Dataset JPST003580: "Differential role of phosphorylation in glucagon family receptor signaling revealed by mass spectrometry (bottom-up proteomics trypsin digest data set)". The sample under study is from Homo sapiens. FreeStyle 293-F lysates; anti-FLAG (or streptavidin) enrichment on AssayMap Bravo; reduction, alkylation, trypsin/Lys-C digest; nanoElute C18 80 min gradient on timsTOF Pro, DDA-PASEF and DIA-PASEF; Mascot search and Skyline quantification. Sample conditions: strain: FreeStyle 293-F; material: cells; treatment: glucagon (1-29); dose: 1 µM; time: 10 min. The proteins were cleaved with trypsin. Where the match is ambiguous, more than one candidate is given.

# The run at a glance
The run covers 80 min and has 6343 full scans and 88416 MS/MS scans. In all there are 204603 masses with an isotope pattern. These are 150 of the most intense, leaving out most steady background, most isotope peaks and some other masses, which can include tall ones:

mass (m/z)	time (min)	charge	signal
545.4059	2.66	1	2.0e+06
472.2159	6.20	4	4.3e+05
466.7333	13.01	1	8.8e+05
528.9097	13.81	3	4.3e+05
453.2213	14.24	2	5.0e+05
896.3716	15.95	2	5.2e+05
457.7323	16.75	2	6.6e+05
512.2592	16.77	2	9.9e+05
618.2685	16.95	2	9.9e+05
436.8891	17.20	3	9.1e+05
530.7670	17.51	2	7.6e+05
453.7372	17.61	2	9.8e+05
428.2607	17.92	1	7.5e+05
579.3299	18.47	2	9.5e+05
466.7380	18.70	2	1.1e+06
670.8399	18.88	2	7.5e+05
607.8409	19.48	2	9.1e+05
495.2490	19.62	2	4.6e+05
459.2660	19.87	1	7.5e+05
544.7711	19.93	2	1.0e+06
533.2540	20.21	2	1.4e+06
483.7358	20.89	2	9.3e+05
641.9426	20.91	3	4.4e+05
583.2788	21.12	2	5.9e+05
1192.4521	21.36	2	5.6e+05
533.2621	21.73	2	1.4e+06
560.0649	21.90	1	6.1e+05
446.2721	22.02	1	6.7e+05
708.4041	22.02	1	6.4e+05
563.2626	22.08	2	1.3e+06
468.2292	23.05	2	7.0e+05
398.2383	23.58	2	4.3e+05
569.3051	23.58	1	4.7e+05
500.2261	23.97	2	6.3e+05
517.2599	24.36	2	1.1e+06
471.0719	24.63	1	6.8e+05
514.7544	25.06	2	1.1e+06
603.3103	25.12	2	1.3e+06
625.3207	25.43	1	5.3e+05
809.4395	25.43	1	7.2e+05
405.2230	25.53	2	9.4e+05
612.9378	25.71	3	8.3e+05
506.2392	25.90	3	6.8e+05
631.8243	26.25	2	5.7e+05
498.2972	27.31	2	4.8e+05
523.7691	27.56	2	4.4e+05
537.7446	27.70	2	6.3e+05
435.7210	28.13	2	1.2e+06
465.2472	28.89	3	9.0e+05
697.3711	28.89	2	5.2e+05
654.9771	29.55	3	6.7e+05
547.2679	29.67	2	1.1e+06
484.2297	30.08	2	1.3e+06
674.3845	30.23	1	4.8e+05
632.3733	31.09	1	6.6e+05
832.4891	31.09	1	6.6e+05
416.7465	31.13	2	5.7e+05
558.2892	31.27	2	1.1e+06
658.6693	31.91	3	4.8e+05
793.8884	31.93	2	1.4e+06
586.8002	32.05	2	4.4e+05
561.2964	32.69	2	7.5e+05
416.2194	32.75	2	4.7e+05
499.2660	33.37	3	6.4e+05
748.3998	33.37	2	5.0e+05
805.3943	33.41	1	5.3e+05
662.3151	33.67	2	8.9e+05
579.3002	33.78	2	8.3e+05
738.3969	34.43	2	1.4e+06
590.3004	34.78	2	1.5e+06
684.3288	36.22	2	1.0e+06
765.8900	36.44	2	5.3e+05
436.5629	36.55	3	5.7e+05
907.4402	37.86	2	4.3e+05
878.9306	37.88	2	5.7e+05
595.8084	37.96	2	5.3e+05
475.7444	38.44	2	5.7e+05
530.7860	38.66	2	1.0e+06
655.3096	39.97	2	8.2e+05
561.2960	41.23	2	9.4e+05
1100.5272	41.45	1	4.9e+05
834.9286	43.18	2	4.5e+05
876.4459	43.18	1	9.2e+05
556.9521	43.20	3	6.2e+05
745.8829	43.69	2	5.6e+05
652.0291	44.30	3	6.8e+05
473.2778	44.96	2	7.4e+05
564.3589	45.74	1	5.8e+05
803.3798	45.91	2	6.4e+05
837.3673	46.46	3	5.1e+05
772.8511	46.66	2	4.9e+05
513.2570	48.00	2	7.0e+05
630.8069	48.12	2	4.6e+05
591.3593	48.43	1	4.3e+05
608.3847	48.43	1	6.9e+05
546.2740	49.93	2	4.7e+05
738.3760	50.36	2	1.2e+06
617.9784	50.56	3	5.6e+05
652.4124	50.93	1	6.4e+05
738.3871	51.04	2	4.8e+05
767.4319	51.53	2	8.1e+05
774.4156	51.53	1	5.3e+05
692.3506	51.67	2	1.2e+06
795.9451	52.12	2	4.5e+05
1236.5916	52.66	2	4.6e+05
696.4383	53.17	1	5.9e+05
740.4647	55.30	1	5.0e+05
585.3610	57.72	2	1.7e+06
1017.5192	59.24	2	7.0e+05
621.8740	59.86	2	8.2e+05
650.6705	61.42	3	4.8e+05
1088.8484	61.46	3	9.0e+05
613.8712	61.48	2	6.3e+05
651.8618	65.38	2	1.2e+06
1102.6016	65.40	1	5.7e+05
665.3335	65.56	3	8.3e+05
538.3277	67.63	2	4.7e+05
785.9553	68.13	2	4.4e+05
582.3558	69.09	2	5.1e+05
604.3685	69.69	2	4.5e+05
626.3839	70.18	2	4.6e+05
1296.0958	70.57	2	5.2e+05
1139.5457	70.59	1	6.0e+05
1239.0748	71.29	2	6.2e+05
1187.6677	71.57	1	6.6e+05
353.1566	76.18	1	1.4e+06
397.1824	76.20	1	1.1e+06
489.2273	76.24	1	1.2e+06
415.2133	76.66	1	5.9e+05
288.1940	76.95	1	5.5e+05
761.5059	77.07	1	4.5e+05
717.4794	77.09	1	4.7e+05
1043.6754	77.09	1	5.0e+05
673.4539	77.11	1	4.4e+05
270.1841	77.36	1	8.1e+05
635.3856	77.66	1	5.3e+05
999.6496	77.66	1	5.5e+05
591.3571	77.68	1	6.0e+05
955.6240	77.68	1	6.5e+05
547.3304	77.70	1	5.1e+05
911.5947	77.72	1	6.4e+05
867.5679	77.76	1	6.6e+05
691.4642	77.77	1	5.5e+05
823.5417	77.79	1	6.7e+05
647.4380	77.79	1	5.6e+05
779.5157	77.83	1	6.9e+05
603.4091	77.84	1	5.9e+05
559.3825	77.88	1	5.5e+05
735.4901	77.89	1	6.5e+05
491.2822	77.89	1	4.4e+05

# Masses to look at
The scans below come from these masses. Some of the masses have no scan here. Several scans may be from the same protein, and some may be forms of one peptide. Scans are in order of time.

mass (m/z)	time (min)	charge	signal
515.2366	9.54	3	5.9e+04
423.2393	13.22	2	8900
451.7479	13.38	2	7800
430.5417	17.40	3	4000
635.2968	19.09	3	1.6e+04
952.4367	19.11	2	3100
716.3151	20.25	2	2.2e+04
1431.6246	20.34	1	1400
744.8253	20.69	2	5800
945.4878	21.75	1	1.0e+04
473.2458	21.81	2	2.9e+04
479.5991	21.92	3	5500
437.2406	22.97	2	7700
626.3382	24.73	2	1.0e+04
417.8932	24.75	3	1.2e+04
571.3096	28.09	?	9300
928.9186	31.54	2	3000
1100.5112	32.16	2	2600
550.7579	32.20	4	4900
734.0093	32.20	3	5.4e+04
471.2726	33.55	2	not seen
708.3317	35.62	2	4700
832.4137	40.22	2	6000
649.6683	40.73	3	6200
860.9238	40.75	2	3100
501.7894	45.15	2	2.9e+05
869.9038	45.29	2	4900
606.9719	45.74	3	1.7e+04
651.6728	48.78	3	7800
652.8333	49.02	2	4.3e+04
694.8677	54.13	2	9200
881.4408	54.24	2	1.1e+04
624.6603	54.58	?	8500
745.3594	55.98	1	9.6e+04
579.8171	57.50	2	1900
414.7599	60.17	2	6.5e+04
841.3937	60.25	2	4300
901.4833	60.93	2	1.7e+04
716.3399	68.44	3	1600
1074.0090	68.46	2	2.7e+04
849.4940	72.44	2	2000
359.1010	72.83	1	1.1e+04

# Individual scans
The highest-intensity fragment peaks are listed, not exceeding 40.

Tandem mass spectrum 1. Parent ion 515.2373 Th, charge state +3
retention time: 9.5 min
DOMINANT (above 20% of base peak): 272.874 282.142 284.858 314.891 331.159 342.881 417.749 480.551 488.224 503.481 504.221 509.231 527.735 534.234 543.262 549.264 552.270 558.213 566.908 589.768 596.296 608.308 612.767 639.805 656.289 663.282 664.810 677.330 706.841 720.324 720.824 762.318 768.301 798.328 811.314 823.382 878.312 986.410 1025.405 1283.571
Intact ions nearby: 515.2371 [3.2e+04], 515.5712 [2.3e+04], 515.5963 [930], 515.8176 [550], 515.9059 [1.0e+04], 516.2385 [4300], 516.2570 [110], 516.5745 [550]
Peptide: not identified

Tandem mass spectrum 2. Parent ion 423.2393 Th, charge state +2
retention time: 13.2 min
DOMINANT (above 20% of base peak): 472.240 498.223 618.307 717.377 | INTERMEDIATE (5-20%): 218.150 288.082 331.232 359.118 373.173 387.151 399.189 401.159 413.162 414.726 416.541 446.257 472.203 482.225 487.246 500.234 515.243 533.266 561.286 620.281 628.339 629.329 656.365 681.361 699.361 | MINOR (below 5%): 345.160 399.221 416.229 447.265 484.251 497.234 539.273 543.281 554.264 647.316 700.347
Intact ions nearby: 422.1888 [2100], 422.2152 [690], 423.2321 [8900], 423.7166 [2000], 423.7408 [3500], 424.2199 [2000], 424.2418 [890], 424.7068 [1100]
Peptide: KVGDDIAK, probability 0.99
Annotated peaks: 618.307: y6; 717.377: y7; 498.223: b5-NH3; 387.151: internal-VGDD; 699.361: b7; 446.257: y4; 288.082: internal-GDD; 218.150: y2; 515.243: b5; 561.286: y5; 681.361: b7-H2O; 331.232: y3; 487.246: a5; 414.726: precursor-NH3 2+; 628.339: b6; 543.281: y5-H2O; 497.234: b5-H2O; 700.347: y7-NH3

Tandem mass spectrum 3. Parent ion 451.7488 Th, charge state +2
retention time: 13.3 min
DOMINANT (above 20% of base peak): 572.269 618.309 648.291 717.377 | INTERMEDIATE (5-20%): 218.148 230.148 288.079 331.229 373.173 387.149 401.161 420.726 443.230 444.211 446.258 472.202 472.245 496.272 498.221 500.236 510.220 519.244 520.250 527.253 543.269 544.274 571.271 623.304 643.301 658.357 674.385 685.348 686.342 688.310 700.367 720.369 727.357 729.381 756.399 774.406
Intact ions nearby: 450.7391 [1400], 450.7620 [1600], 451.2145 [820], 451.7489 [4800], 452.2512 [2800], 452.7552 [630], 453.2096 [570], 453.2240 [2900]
Against scan 2, the neutral mass is about 57.02 Da heavier. The peaks in common include scan 2's y2, y3, y4, y6 and y7. Shifted by that mass: that scan's b5 to 572.269, b6 to 685.348.
Peptide: (+57.02)-KVGDDIAK, probability 0.70; alternatively K(+57.02)VGDDIAK, probability 0.05; alternatively none of these, probability 0.25
Annotated peaks for the leading candidate: 618.309: y6; 717.377: y7; 572.269: b5; 387.149: internal-VGDD; 331.229: y3; 446.258: y4; 756.399: b7; 544.274: a5; 543.269: y5-H2O; 288.079: internal-GDD; 685.348: b6; 443.230: precursor-NH3 2+; 218.148: y2

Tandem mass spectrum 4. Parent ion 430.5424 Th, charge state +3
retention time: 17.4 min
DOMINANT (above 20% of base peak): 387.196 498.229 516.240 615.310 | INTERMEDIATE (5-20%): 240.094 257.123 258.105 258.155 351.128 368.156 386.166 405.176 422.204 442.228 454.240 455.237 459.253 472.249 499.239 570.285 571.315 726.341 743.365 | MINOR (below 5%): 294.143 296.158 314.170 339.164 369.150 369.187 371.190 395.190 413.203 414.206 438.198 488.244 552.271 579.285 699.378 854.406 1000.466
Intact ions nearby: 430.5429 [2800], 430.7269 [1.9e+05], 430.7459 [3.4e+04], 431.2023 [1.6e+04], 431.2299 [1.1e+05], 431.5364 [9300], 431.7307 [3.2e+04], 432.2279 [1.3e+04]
Peptide: ALEQQVEEM(+57.02)R, probability 0.15; alternatively ALEQQVEE(+57.02)MR, probability 0.05; alternatively ALEQQVE(+57.02)EMR, probability 0.05; alternatively none of these, probability 0.75
Annotated peaks for the leading candidate: 570.285: b5; 442.228: b4; 314.170: b3; 296.158: b3-H2O; 552.271: b5-H2O

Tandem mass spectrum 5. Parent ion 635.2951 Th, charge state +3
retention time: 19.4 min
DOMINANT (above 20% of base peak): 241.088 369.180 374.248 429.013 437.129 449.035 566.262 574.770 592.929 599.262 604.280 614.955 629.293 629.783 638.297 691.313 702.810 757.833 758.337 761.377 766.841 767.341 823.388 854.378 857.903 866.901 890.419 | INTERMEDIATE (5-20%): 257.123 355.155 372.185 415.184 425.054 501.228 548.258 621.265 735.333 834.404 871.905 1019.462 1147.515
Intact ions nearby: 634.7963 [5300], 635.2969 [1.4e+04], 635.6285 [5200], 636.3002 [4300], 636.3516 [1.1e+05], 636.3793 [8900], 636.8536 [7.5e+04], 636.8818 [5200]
Peptide: (+57.02)-NSLQEQQEEEEEARK, probability 0.85; alternatively none of these, probability 0.15
Annotated peaks: 629.293: b5; 767.341: y12 2+ 13C; 823.388: y13 2+; 702.810: y11 2+; 766.841: y12 2+; 758.337: y12-NH3 2+; 629.783: y10-NH3 2+; 890.419: y7; 638.297: y10 2+; 761.377: y6; 757.833: y12-H2O 2+; 866.901: y14 2+; 857.903: y14-H2O 2+; 374.248: y3; 372.185: b3; 1147.515: y9; 501.228: y8-H2O 2+; 257.123: internal-QQ; 355.155: b3-NH3; 1019.462: y8

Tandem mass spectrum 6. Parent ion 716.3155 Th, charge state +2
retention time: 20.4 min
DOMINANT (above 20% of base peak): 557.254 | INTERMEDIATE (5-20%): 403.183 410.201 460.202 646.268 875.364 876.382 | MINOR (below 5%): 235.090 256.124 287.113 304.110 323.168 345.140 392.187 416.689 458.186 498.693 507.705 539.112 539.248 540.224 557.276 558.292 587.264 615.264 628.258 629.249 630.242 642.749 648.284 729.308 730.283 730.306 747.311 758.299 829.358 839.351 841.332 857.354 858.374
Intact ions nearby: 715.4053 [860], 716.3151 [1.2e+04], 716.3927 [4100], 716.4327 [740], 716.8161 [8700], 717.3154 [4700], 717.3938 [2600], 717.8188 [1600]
Peptide: TSDVNETQPPQSE, probability 0.99
Annotated peaks: 557.254: y5; 460.202: y4; 646.268: b6; 410.201: internal-PPQS; 403.183: b4; 875.364: b8; 857.354: b8-H2O; 539.248: y5-H2O; 628.258: b6-H2O; 540.224: y5-NH3; 629.249: b6-NH3; 235.090: y2; 323.168: internal-QPP; 730.283: b7-NH3; 345.140: y3-H2O; 304.110: b3; 458.186: internal-DVNE; 729.308: b7-H2O; 747.311: b7

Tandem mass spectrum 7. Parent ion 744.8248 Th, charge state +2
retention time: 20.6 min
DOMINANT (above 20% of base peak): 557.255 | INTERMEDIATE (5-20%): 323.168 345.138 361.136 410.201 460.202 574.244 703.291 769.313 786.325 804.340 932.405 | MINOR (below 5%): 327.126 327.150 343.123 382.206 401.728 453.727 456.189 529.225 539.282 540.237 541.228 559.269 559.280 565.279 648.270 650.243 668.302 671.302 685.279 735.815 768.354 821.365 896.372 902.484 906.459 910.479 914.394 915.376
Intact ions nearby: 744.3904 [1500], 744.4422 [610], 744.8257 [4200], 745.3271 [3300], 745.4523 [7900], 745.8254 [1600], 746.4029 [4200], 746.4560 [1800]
Against scan 6, this peptide measures about 57.02 Da heavier. The peaks in common include scan 6's y5. Shifted by that mass: scan 6's b3 to 361.136, b4 to 460.202, b6 to 703.291, b7 to 804.340.
Peptide: (+57.02)-TSDVNETQPPQSE, probability 0.65; alternatively TSD(+57.02)VNETQPPQSE, probability 0.05; alternatively none of these, probability 0.30
Annotated peaks for the leading candidate: 557.255: y5; 460.202: b4; 703.291: b6; 786.325: b7-H2O; 361.136: b3; 804.340: b7; 574.244: b5; 932.405: b8; 410.201: internal-PPQS; 345.138: y3-H2O; 914.394: b8-H2O; 915.376: b8-NH3; 735.815: precursor-H2O 2+; 540.237: y5-NH3; 685.279: b6-H2O; 768.354: y7-H2O; 343.123: b3-H2O

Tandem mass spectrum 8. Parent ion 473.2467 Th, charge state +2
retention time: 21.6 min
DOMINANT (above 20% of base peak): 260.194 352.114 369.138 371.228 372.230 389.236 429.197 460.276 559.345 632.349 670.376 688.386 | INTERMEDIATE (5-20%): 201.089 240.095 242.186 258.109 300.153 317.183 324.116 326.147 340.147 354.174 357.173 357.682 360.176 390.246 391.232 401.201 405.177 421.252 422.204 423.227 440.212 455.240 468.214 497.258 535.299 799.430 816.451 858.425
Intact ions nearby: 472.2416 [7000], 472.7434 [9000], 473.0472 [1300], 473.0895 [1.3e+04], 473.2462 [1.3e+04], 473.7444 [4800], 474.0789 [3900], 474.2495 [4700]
Peptide: EQEVAELK, probability 0.99
Annotated peaks: 460.276: y4; 688.386: y6; 559.345: y5; 369.138: b3-H2O; 260.194: y2; 670.376: y6-H2O; 429.197: internal-EVAE; 389.236: y3; 371.228: y3-H2O; 300.153: internal-EVA; 468.214: b4-H2O; 240.095: b2-H2O; 201.089: internal-AE; 799.430: y7-NH3; 816.451: y7; 258.109: b2; 242.186: y2-H2O

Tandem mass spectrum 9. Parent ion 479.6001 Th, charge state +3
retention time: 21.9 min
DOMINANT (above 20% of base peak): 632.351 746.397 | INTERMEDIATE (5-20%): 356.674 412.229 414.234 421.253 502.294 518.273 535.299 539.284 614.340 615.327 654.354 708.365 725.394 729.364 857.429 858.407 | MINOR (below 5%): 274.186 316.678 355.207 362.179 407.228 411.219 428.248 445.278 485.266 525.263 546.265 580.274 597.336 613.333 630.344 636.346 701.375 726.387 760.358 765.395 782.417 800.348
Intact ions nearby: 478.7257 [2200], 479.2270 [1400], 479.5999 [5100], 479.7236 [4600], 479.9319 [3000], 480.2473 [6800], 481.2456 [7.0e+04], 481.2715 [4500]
Peptide: no peptide assigned

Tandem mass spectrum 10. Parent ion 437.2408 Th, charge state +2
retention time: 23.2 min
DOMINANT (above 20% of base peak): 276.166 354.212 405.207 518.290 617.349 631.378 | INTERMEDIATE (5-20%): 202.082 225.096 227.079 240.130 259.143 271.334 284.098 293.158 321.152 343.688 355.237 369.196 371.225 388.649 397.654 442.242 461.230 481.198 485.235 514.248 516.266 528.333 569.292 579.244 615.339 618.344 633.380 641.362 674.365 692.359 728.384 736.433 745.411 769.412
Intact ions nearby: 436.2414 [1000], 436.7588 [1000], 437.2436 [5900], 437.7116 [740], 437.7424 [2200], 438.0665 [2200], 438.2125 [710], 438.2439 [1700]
Peptide: NQLLETR, probability 0.80; alternatively none of these, probability 0.20
Annotated peaks: 631.378: y5; 518.290: y4; 405.207: y3; 276.166: y2; 225.096: b2-H2O; 259.143: y2-NH3

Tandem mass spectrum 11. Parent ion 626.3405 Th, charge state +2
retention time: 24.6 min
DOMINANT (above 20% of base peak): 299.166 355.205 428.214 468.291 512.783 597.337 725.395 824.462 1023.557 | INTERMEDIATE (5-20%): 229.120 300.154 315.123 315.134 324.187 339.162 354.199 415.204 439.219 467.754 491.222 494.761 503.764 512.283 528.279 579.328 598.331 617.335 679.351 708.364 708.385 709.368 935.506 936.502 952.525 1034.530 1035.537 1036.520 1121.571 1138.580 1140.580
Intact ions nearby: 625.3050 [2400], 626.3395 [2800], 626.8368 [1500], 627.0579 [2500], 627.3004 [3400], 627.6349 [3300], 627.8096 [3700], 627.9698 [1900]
Peptide: LDAQVQELHAK, probability 0.99
Annotated peaks: 824.462: y7; 725.395: y6; 597.337: y5; 1023.557: y9; 355.205: y3; 428.214: b4; 468.291: y4; 299.166: y5 2+; 1121.571: y10-NH3; 300.154: b3; 708.364: y6-NH3; 1138.580: y10; 354.199: y6-H2O 2+; 935.506: y8-NH3; 229.120: b2; 952.525: y8; 467.754: y8-H2O 2+; 617.335: precursor-H2O 2+; 1034.530: b9; 579.328: y5-H2O; 512.283: y9 2+; 503.764: y9-NH3 2+

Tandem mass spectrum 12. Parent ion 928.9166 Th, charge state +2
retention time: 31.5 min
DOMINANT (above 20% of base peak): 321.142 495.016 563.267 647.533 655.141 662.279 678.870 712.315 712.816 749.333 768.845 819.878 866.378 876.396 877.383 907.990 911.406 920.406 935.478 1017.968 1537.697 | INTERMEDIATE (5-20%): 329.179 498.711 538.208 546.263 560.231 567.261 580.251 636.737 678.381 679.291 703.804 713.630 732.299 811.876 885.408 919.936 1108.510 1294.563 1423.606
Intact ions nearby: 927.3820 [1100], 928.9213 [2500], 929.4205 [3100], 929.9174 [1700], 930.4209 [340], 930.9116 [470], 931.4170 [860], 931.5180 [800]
Peptide: HAEQERDELADEITNS, probability 0.70; alternatively none of these, probability 0.30
Annotated peaks: 920.406: precursor-NH3 2+; 768.845: b13 2+; 563.267: y5; 749.333: y7; 866.378: b7; 712.315: b12 2+; 876.396: b15 2+; 321.142: y3; 1108.510: b9; 1423.606: b12; 732.299: y7-NH3; 703.804: b12-NH3 2+; 1294.563: b11

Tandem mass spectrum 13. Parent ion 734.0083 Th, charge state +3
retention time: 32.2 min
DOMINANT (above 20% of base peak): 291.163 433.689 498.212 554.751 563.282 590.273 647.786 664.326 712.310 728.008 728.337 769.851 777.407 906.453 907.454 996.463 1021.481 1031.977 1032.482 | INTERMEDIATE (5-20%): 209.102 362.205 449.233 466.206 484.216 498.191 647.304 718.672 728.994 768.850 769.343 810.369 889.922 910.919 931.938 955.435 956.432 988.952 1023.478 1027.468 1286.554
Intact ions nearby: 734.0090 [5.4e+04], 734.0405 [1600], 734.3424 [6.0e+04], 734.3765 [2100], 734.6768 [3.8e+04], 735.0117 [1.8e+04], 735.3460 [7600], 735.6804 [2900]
Peptide: HAEQERDELADEITNSASGK, probability 0.99
Annotated peaks: 647.786: b11 2+; 996.463: y18 2+; 712.310: b12 2+; 1032.482: y19 2+ 13C; 664.326: y7; 590.273: b10 2+; 777.407: y8; 1031.977: y19 2+; 907.454: y9 13C; 906.453: y9; 728.337: precursor-NH3 3+; 433.689: b7 2+; 554.751: b9 2+; 563.282: y6; 1021.481: y10; 291.163: y3; 728.008: precursor-H2O 3+; 498.212: b8 2+; 1023.478: y19-NH3 2+; 768.850: b13 2+; 449.233: y5; 910.919: b16-H2O 2+; 209.102: b2; 647.304: y7-NH3; 931.938: y17 2+; 955.435: b17 2+; 466.206: b4; 362.205: y4; 1027.468: b19 2+; 810.369: b14-H2O 2+

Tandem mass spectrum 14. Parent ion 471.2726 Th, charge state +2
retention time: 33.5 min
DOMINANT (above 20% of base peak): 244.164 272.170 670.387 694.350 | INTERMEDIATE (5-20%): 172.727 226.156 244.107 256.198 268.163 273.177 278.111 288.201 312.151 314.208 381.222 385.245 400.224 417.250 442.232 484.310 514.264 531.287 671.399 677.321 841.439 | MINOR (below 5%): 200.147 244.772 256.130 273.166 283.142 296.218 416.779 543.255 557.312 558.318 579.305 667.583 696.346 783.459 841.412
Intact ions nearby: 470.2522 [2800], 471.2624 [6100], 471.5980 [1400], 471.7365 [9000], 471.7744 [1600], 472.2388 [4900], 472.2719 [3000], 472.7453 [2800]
Peptide: (+57.02)-TLLVADPR, probability 0.85; alternatively none of these, probability 0.15
Annotated peaks: 272.170: y2; 670.387: b6; 244.164: a2; 385.245: b3; 484.310: b4; 783.459: y7; 557.312: y5

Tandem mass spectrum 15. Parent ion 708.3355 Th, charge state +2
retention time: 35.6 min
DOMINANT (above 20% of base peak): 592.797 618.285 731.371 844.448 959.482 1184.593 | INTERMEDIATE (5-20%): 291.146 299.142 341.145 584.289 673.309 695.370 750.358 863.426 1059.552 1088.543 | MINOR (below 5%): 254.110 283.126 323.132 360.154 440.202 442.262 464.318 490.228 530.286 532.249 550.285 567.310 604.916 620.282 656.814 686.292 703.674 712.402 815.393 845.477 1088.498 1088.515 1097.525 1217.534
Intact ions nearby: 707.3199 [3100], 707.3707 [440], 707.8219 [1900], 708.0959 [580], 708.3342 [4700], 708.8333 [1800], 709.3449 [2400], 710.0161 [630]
Peptide: AC(+57.02)PQDLIQAEDR, probability 0.99
Annotated peaks: 592.797: y10 2+; 1184.593: y10; 959.482: y8; 731.371: y6; 618.285: y5; 844.448: y7; 584.289: y10-NH3 2+; 341.145: internal-PQD; 695.370: internal-PQDLIQ; 490.228: y4

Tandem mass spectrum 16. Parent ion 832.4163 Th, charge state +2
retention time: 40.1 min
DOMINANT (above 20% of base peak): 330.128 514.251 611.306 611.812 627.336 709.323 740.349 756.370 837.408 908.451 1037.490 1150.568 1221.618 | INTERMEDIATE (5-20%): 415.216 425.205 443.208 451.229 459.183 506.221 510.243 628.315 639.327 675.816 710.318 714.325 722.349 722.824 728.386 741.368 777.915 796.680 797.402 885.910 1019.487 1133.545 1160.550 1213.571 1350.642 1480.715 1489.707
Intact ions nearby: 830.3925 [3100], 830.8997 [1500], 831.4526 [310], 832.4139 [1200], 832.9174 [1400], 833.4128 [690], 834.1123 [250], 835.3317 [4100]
Peptide: ALEEALEAKEEFER, probability 0.99
Annotated peaks: 514.251: b5; 837.408: y6; 709.323: y5; 1037.490: y8; 740.349: y12 2+; 908.451: y7; 1150.568: y9; 756.370: b7; 611.812: y10 2+ 13C; 611.306: y10 2+; 1221.618: y10; 627.336: b6; 330.128: internal-EEA; 443.208: b4; 1489.707: b13; 1213.571: b11; 425.205: b4-H2O; 451.229: y3; 1350.642: y11; 510.243: y8-H2O 2+; 1019.487: y8-H2O; 415.216: a4; 728.386: a7; 1133.545: y9-NH3

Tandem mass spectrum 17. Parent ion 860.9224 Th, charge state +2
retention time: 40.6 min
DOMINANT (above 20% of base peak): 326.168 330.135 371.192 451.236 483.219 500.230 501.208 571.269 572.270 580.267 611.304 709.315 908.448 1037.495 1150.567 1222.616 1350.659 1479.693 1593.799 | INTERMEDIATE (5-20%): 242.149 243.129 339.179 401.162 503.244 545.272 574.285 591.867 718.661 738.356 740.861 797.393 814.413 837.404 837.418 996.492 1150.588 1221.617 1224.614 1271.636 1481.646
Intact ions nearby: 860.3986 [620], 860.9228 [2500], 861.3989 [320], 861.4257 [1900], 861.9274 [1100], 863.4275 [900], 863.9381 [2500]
Compared with scan 16, the neutral mass is about 57.01 Da heavier. Shared peaks include scan 16's y5, y6, y7, y8, y9, y10, y10 2+ and y11. Shifted by that mass: scan 16's b4 to 500.230, b5 to 571.269.
Peptide: (+57.02)-ALEEALEAKEEFER, probability 0.75; alternatively none of these, probability 0.25
Annotated peaks: 1037.495: y8; 1479.693: y12; 571.269: b5; 908.448: y7; 580.267: y4; 1150.567: y9; 709.315: y5; 451.236: y3; 500.230: b4; 611.304: y10 2+; 1350.659: y11; 371.192: b3; 1222.616: y10 13C; 1221.617: y10; 242.149: b2; 837.404: y6

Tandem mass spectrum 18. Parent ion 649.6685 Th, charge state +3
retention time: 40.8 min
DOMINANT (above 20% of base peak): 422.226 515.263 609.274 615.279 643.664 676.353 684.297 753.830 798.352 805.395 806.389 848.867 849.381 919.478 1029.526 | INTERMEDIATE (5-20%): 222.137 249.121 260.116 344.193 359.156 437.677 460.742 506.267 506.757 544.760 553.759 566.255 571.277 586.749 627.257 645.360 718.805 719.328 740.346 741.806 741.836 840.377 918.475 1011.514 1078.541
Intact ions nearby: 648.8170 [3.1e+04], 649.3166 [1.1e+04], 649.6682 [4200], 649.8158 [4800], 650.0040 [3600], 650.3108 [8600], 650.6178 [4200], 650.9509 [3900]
Peptide: no confident match

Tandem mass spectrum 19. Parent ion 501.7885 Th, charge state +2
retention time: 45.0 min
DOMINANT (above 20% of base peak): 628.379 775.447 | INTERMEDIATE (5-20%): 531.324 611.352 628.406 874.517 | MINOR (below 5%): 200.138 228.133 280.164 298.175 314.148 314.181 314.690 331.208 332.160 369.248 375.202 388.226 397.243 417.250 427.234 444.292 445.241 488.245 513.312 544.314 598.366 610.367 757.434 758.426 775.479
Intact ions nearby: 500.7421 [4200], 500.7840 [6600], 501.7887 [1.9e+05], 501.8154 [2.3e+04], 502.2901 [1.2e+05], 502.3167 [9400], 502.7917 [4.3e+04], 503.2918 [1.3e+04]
Peptide: (+57.02)-QKLNLSSR, probability 0.25; alternatively QK(+57.02)LNLSSR, probability 0.15; alternatively none of these, probability 0.60
Annotated peaks for the leading candidate: 332.160: y3-NH3; 314.181: b2; 445.241: y4-NH3

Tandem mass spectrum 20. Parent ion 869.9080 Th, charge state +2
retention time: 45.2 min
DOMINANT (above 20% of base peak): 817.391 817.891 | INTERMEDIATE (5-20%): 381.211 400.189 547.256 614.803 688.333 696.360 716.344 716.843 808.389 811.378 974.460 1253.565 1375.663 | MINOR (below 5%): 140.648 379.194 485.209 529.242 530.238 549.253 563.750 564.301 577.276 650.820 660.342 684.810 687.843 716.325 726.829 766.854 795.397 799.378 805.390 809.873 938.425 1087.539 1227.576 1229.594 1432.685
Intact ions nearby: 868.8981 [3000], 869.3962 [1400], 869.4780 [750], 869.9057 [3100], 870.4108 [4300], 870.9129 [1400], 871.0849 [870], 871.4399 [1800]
Peptide: (+57.02)-TTGFGMIYDSLDYAK, probability 0.40; alternatively none of these, probability 0.60
Annotated peaks: 974.460: y8; 811.378: y7; 696.360: y6; 381.211: y3; 1087.539: y9

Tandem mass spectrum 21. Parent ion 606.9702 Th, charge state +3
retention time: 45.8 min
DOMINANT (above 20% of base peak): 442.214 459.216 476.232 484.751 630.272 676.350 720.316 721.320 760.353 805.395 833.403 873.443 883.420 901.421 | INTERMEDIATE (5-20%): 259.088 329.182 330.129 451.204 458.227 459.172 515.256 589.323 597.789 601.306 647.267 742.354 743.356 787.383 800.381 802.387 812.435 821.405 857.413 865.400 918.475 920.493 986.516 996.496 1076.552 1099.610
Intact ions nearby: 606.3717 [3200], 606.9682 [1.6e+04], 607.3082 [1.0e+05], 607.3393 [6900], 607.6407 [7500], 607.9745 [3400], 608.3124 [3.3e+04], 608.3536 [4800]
Peptide: (+57.02)-KVDDDLGTIESLEEAK, probability 0.45; alternatively KVDD(+57.02)DLGTIESLEEAK, probability 0.10; alternatively KVD(+57.02)DDLGTIESLEEAK, probability 0.10; alternatively KVDDD(+57.02)LGTIESLEEAK, probability 0.05; alternatively none of these, probability 0.30
Annotated peaks for the leading candidate: 676.350: y6; 805.395: y7; 630.272: b5; 883.420: b8-H2O; 901.421: b8; 459.216: y4-NH3; 476.232: y4; 442.214: b8-H2O 2+; 589.323: y5; 743.356: b6; 601.306: precursor-NH3 3+; 787.383: y7-H2O; 330.129: internal-VDD; 329.182: y3-H2O; 918.475: y8; 458.227: y4-H2O; 459.172: internal-DDDL; 996.496: b9-H2O; 1076.552: y10; 800.381: b7

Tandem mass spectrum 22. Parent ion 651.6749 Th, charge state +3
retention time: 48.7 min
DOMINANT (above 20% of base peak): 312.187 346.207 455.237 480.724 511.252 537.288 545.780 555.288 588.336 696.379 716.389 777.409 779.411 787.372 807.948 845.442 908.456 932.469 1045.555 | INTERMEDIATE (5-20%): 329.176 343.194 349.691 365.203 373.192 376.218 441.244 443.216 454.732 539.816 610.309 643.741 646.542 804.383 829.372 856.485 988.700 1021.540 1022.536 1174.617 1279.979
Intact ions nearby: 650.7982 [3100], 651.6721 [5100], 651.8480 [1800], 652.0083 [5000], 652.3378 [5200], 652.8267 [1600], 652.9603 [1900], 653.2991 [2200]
Peptide: RHATALEELSEQLEQAK, probability 0.99
Annotated peaks: 932.469: y8; 537.288: b5; 588.336: y5; 779.411: b7; 908.456: b8; 545.780: b10-H2O 2+; 845.442: y7; 346.207: y3; 716.389: y6; 1045.555: y9; 1022.536: b9 13C; 365.203: b3; 349.691: y6-H2O 2+; 454.732: b8 2+; 610.309: b11-H2O 2+; 1021.540: b9; 329.176: y3-NH3

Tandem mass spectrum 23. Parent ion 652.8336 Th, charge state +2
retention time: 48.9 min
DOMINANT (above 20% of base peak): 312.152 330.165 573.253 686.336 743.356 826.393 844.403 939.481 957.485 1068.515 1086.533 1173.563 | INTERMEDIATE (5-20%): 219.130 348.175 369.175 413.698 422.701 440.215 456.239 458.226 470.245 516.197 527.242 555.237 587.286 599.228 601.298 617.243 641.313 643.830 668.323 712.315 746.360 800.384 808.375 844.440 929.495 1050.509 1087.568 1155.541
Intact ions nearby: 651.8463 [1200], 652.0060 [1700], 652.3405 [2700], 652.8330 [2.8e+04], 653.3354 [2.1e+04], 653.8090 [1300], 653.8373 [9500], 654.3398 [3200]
Peptide: KVDDDLGTIESL, probability 0.99
Annotated peaks: 1086.533: b10; 844.403: b8; 957.485: b9; 826.393: b8-H2O; 743.356: b7; 686.336: b6; 939.481: b9-H2O; 330.165: y3-H2O; 1173.563: b11; 1068.515: b10-H2O; 573.253: b5; 929.495: a9; 555.237: b5-H2O; 643.830: precursor-H2O 2+; 470.245: b9-H2O 2+; 1155.541: b11-H2O; 413.698: b8-H2O 2+; 348.175: y3; 668.323: b6-H2O; 587.286: b11 2+; 219.130: y2; 422.701: b8 2+; 440.215: b4-H2O; 458.226: b4

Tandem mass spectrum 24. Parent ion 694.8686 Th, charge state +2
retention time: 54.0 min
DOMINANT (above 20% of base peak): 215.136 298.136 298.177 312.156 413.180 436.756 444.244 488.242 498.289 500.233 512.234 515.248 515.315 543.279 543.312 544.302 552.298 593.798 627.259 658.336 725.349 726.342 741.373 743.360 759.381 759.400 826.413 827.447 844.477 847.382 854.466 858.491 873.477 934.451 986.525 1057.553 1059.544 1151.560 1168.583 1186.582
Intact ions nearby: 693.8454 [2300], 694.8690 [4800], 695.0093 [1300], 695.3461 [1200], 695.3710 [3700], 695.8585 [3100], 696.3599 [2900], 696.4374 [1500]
Peptide: TTLQVDTLNAELA, probability 0.99
Annotated peaks: 1057.553: b10; 444.244: b4; 1186.582: b11; 854.466: b8-H2O; 1168.583: b11-H2O; 543.312: b5; 741.373: b7-H2O; 759.381: b7; 986.525: b9; 658.336: b6; 298.177: b3-H2O; 215.136: internal-TL; 500.233: y5-NH3; 515.315: a5

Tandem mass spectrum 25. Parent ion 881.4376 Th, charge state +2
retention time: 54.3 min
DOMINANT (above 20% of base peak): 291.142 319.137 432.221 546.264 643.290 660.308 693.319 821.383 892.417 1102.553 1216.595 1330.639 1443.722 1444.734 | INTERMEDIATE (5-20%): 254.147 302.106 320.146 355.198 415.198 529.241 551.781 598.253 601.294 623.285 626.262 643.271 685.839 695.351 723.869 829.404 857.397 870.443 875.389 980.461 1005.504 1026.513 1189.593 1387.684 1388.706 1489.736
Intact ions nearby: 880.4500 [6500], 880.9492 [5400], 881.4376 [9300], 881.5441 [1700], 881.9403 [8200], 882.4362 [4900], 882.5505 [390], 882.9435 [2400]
Peptide: LC(+57.02)FKTQKFYNQER, probability 0.60; alternatively none of these, probability 0.40
Annotated peaks: 1330.639: b10; 1216.595: b9; 546.264: y4; 432.221: y3; 529.241: y4-NH3; 415.198: y3-NH3

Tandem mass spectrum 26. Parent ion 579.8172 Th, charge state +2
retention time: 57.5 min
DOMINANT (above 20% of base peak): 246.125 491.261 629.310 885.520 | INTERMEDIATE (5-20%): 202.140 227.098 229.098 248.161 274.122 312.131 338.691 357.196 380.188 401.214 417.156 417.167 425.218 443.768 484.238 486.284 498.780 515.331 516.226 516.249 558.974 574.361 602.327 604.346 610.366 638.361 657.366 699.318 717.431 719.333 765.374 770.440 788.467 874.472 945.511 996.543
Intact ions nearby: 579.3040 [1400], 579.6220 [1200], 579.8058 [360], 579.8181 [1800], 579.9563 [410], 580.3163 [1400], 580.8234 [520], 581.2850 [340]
Peptide: C(+57.02)IPALLGWTK, probability 0.99
Annotated peaks: 885.520: y8; 491.261: y4; 246.125: a2; 788.467: y7; 604.346: y5; 717.431: y6; 248.161: y2; 274.122: b2

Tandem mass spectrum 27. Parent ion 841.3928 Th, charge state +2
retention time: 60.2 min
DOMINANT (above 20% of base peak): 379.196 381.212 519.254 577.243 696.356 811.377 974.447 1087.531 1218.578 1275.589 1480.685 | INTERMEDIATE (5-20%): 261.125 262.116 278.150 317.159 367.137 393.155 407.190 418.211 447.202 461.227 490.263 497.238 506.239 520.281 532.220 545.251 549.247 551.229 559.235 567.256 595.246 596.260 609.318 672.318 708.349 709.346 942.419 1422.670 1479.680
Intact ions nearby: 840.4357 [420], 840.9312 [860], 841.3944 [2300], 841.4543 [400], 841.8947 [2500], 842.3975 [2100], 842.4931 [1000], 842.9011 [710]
Peptide: TTGFGMIYDSLDYAK, probability 0.99
Annotated peaks: 974.447: y8; 379.196: a4; 1275.589: y11; 1087.531: y9; 811.377: y7; 1218.578: y10; 577.243: b6-H2O; 696.356: y6; 381.212: y3; 609.318: y5; 407.190: b4; 1479.680: y13; 393.155: internal-GFGM; 262.116: internal-GFG; 1422.670: y12; 595.246: b6; 708.349: b7; 567.256: a6

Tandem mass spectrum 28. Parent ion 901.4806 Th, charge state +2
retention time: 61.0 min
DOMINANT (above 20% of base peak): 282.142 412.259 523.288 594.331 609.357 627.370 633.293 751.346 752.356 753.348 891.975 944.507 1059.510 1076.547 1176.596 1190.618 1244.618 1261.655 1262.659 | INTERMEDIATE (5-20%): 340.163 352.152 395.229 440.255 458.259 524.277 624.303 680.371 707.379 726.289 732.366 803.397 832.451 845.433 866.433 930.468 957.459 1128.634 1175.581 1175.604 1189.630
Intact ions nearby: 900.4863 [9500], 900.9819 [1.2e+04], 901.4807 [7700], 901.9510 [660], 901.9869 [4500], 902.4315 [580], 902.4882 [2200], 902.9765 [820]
Peptide: VLVDSLVEDDRTLQSL, probability 0.40; alternatively none of these, probability 0.60
Annotated peaks: 627.370: b6; 609.357: b6-H2O; 1059.510: y9-NH3; 832.451: y7; 930.468: y8-NH3; 1175.581: y10

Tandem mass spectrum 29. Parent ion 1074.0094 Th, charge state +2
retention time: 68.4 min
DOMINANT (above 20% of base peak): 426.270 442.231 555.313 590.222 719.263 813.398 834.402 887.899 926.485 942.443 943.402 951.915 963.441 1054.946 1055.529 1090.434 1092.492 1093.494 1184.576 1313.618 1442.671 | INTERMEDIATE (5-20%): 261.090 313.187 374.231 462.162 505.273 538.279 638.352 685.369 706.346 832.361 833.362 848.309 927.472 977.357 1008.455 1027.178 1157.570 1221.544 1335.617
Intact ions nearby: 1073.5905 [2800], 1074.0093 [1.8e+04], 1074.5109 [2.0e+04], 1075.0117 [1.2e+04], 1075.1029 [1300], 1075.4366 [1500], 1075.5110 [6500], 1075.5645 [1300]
Peptide: IAQLEEELEEEQSNMELL, probability 0.99
Annotated peaks: 1055.529: b9; 926.485: b8; 813.398: b7; 1184.576: b10; 1313.618: b11; 555.313: b5; 442.231: internal-AQLE; 1093.494: y9 13C; 834.402: y7; 426.270: b4; 963.441: y8; 1092.492: y9; 706.346: y6; 261.090: internal-ME; 538.279: b5-NH3; 313.187: b3; 374.231: y3; 1221.544: y10; 505.273: y4

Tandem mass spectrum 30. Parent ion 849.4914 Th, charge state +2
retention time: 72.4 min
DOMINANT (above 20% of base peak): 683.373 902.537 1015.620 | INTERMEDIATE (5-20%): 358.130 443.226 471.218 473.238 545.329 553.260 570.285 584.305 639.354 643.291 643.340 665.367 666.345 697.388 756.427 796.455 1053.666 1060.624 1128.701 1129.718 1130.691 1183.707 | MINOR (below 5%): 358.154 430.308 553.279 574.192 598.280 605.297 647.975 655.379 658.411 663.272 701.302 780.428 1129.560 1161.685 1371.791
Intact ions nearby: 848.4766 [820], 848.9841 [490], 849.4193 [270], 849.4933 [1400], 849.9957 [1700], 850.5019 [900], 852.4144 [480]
Peptide: LVNDQLIPFIDAVLK, probability 0.99
Annotated peaks: 902.537: y8; 683.373: b6; 1015.620: y9; 796.455: b7; 471.218: internal-NDQL; 1128.701: y10; 570.285: b5; 643.340: internal-PFIDAV; 666.345: b6-NH3; 553.260: b5-NH3; 545.329: y5; 473.238: internal-PFID; 665.367: b6-H2O; 655.379: a6; 658.411: y6; 1371.791: y12; 430.308: y4

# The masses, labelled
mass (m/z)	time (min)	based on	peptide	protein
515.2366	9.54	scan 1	unknown	-
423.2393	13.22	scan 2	KVGDDIAK	RPL12
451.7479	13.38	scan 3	(+57.02)-KVGDDIAK (uncertain)	RPL12, if the peptide is right
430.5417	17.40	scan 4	ALEQQVEEM(+57.02)R (only a guess)	MYH10, if the peptide is right
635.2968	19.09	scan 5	(+57.02)-NSLQEQQEEEEEARK	MYH10
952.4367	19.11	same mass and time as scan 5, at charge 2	(+57.02)-NSLQEQQEEEEEARK	MYH10
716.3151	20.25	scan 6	TSDVNETQPPQSE	MYH10
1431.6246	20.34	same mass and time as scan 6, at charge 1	TSDVNETQPPQSE	MYH10
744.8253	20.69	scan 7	(+57.02)-TSDVNETQPPQSE (uncertain)	MYH10, if the peptide is right
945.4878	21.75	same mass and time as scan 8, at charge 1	EQEVAELK	MYH10 (or a close relative)
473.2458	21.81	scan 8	EQEVAELK	MYH10 (or a close relative)
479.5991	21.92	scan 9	unknown	-
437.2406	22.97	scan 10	NQLLETR (uncertain)	-
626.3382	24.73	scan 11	LDAQVQELHAK	MYH10
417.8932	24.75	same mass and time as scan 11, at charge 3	LDAQVQELHAK	MYH10
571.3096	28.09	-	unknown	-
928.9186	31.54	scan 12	HAEQERDELADEITNS (uncertain)	MYH10, if the peptide is right
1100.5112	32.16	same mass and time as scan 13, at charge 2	HAEQERDELADEITNSASGK	MYH10
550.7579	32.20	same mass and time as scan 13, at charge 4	HAEQERDELADEITNSASGK	MYH10
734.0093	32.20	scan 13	HAEQERDELADEITNSASGK	MYH10
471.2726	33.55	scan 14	(+57.02)-TLLVADPR	RPS16
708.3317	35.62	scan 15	AC(+57.02)PQDLIQAEDR	NUP205
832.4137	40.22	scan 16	ALEEALEAKEEFER	MYH10
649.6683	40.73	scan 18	unknown	-
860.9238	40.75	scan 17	(+57.02)-ALEEALEAKEEFER (uncertain)	MYH10, if the peptide is right
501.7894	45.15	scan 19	(+57.02)-QKLNLSSR (only a guess)	MYH10, if the peptide is right
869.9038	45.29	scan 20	(+57.02)-TTGFGMIYDSLDYAK (only a guess)	RPS24, if the peptide is right
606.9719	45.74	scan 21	(+57.02)-KVDDDLGTIESLEEAK (only a guess)	MYH10, if the peptide is right
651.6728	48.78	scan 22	RHATALEELSEQLEQAK	MYH10
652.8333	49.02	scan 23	KVDDDLGTIESL	MYH10
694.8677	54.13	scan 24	TTLQVDTLNAELA	MYH10
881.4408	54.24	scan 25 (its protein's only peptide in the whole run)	LC(+57.02)FKTQKFYNQER (uncertain)	SLCO1C1 (or a close relative), if the peptide is right (rests on one peptide)
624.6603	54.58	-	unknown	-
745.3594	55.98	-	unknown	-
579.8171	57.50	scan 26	C(+57.02)IPALLGWTK	LTN1
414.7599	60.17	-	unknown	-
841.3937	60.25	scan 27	TTGFGMIYDSLDYAK	RPS24
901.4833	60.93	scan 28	VLVDSLVEDDRTLQSL (only a guess)	NUP205, if the peptide is right
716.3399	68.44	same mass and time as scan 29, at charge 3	IAQLEEELEEEQSNMELL	MYH10
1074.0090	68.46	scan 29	IAQLEEELEEEQSNMELL	MYH10
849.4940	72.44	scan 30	LVNDQLIPFIDAVLK	LTN1
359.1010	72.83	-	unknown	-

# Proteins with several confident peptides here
- Scans 5, 6, 8, 11, 13, 16, 22, 23, 24 and 29: 10 peptides of Myosin-10 (MYH10, P35580). These scans cover residues 1173-1180, 1200-1216, 1257-1267, 1346-1360, 1379-1390, 1491-1504, 1705-1724, 1738-1755, 1762-1774 and 1964-1976 of its 1976 residues. 1 of the peptides could also come from a close relative. Scans 4, 7, 12, 17, 19 and 21 may belong here too.
- Scans 26 and 30: 2 peptides of E3 ubiquitin-protein ligase listerin (LTN1, O94822). These scans cover residues 433-447 and 1146-1155 of its 1766 residues.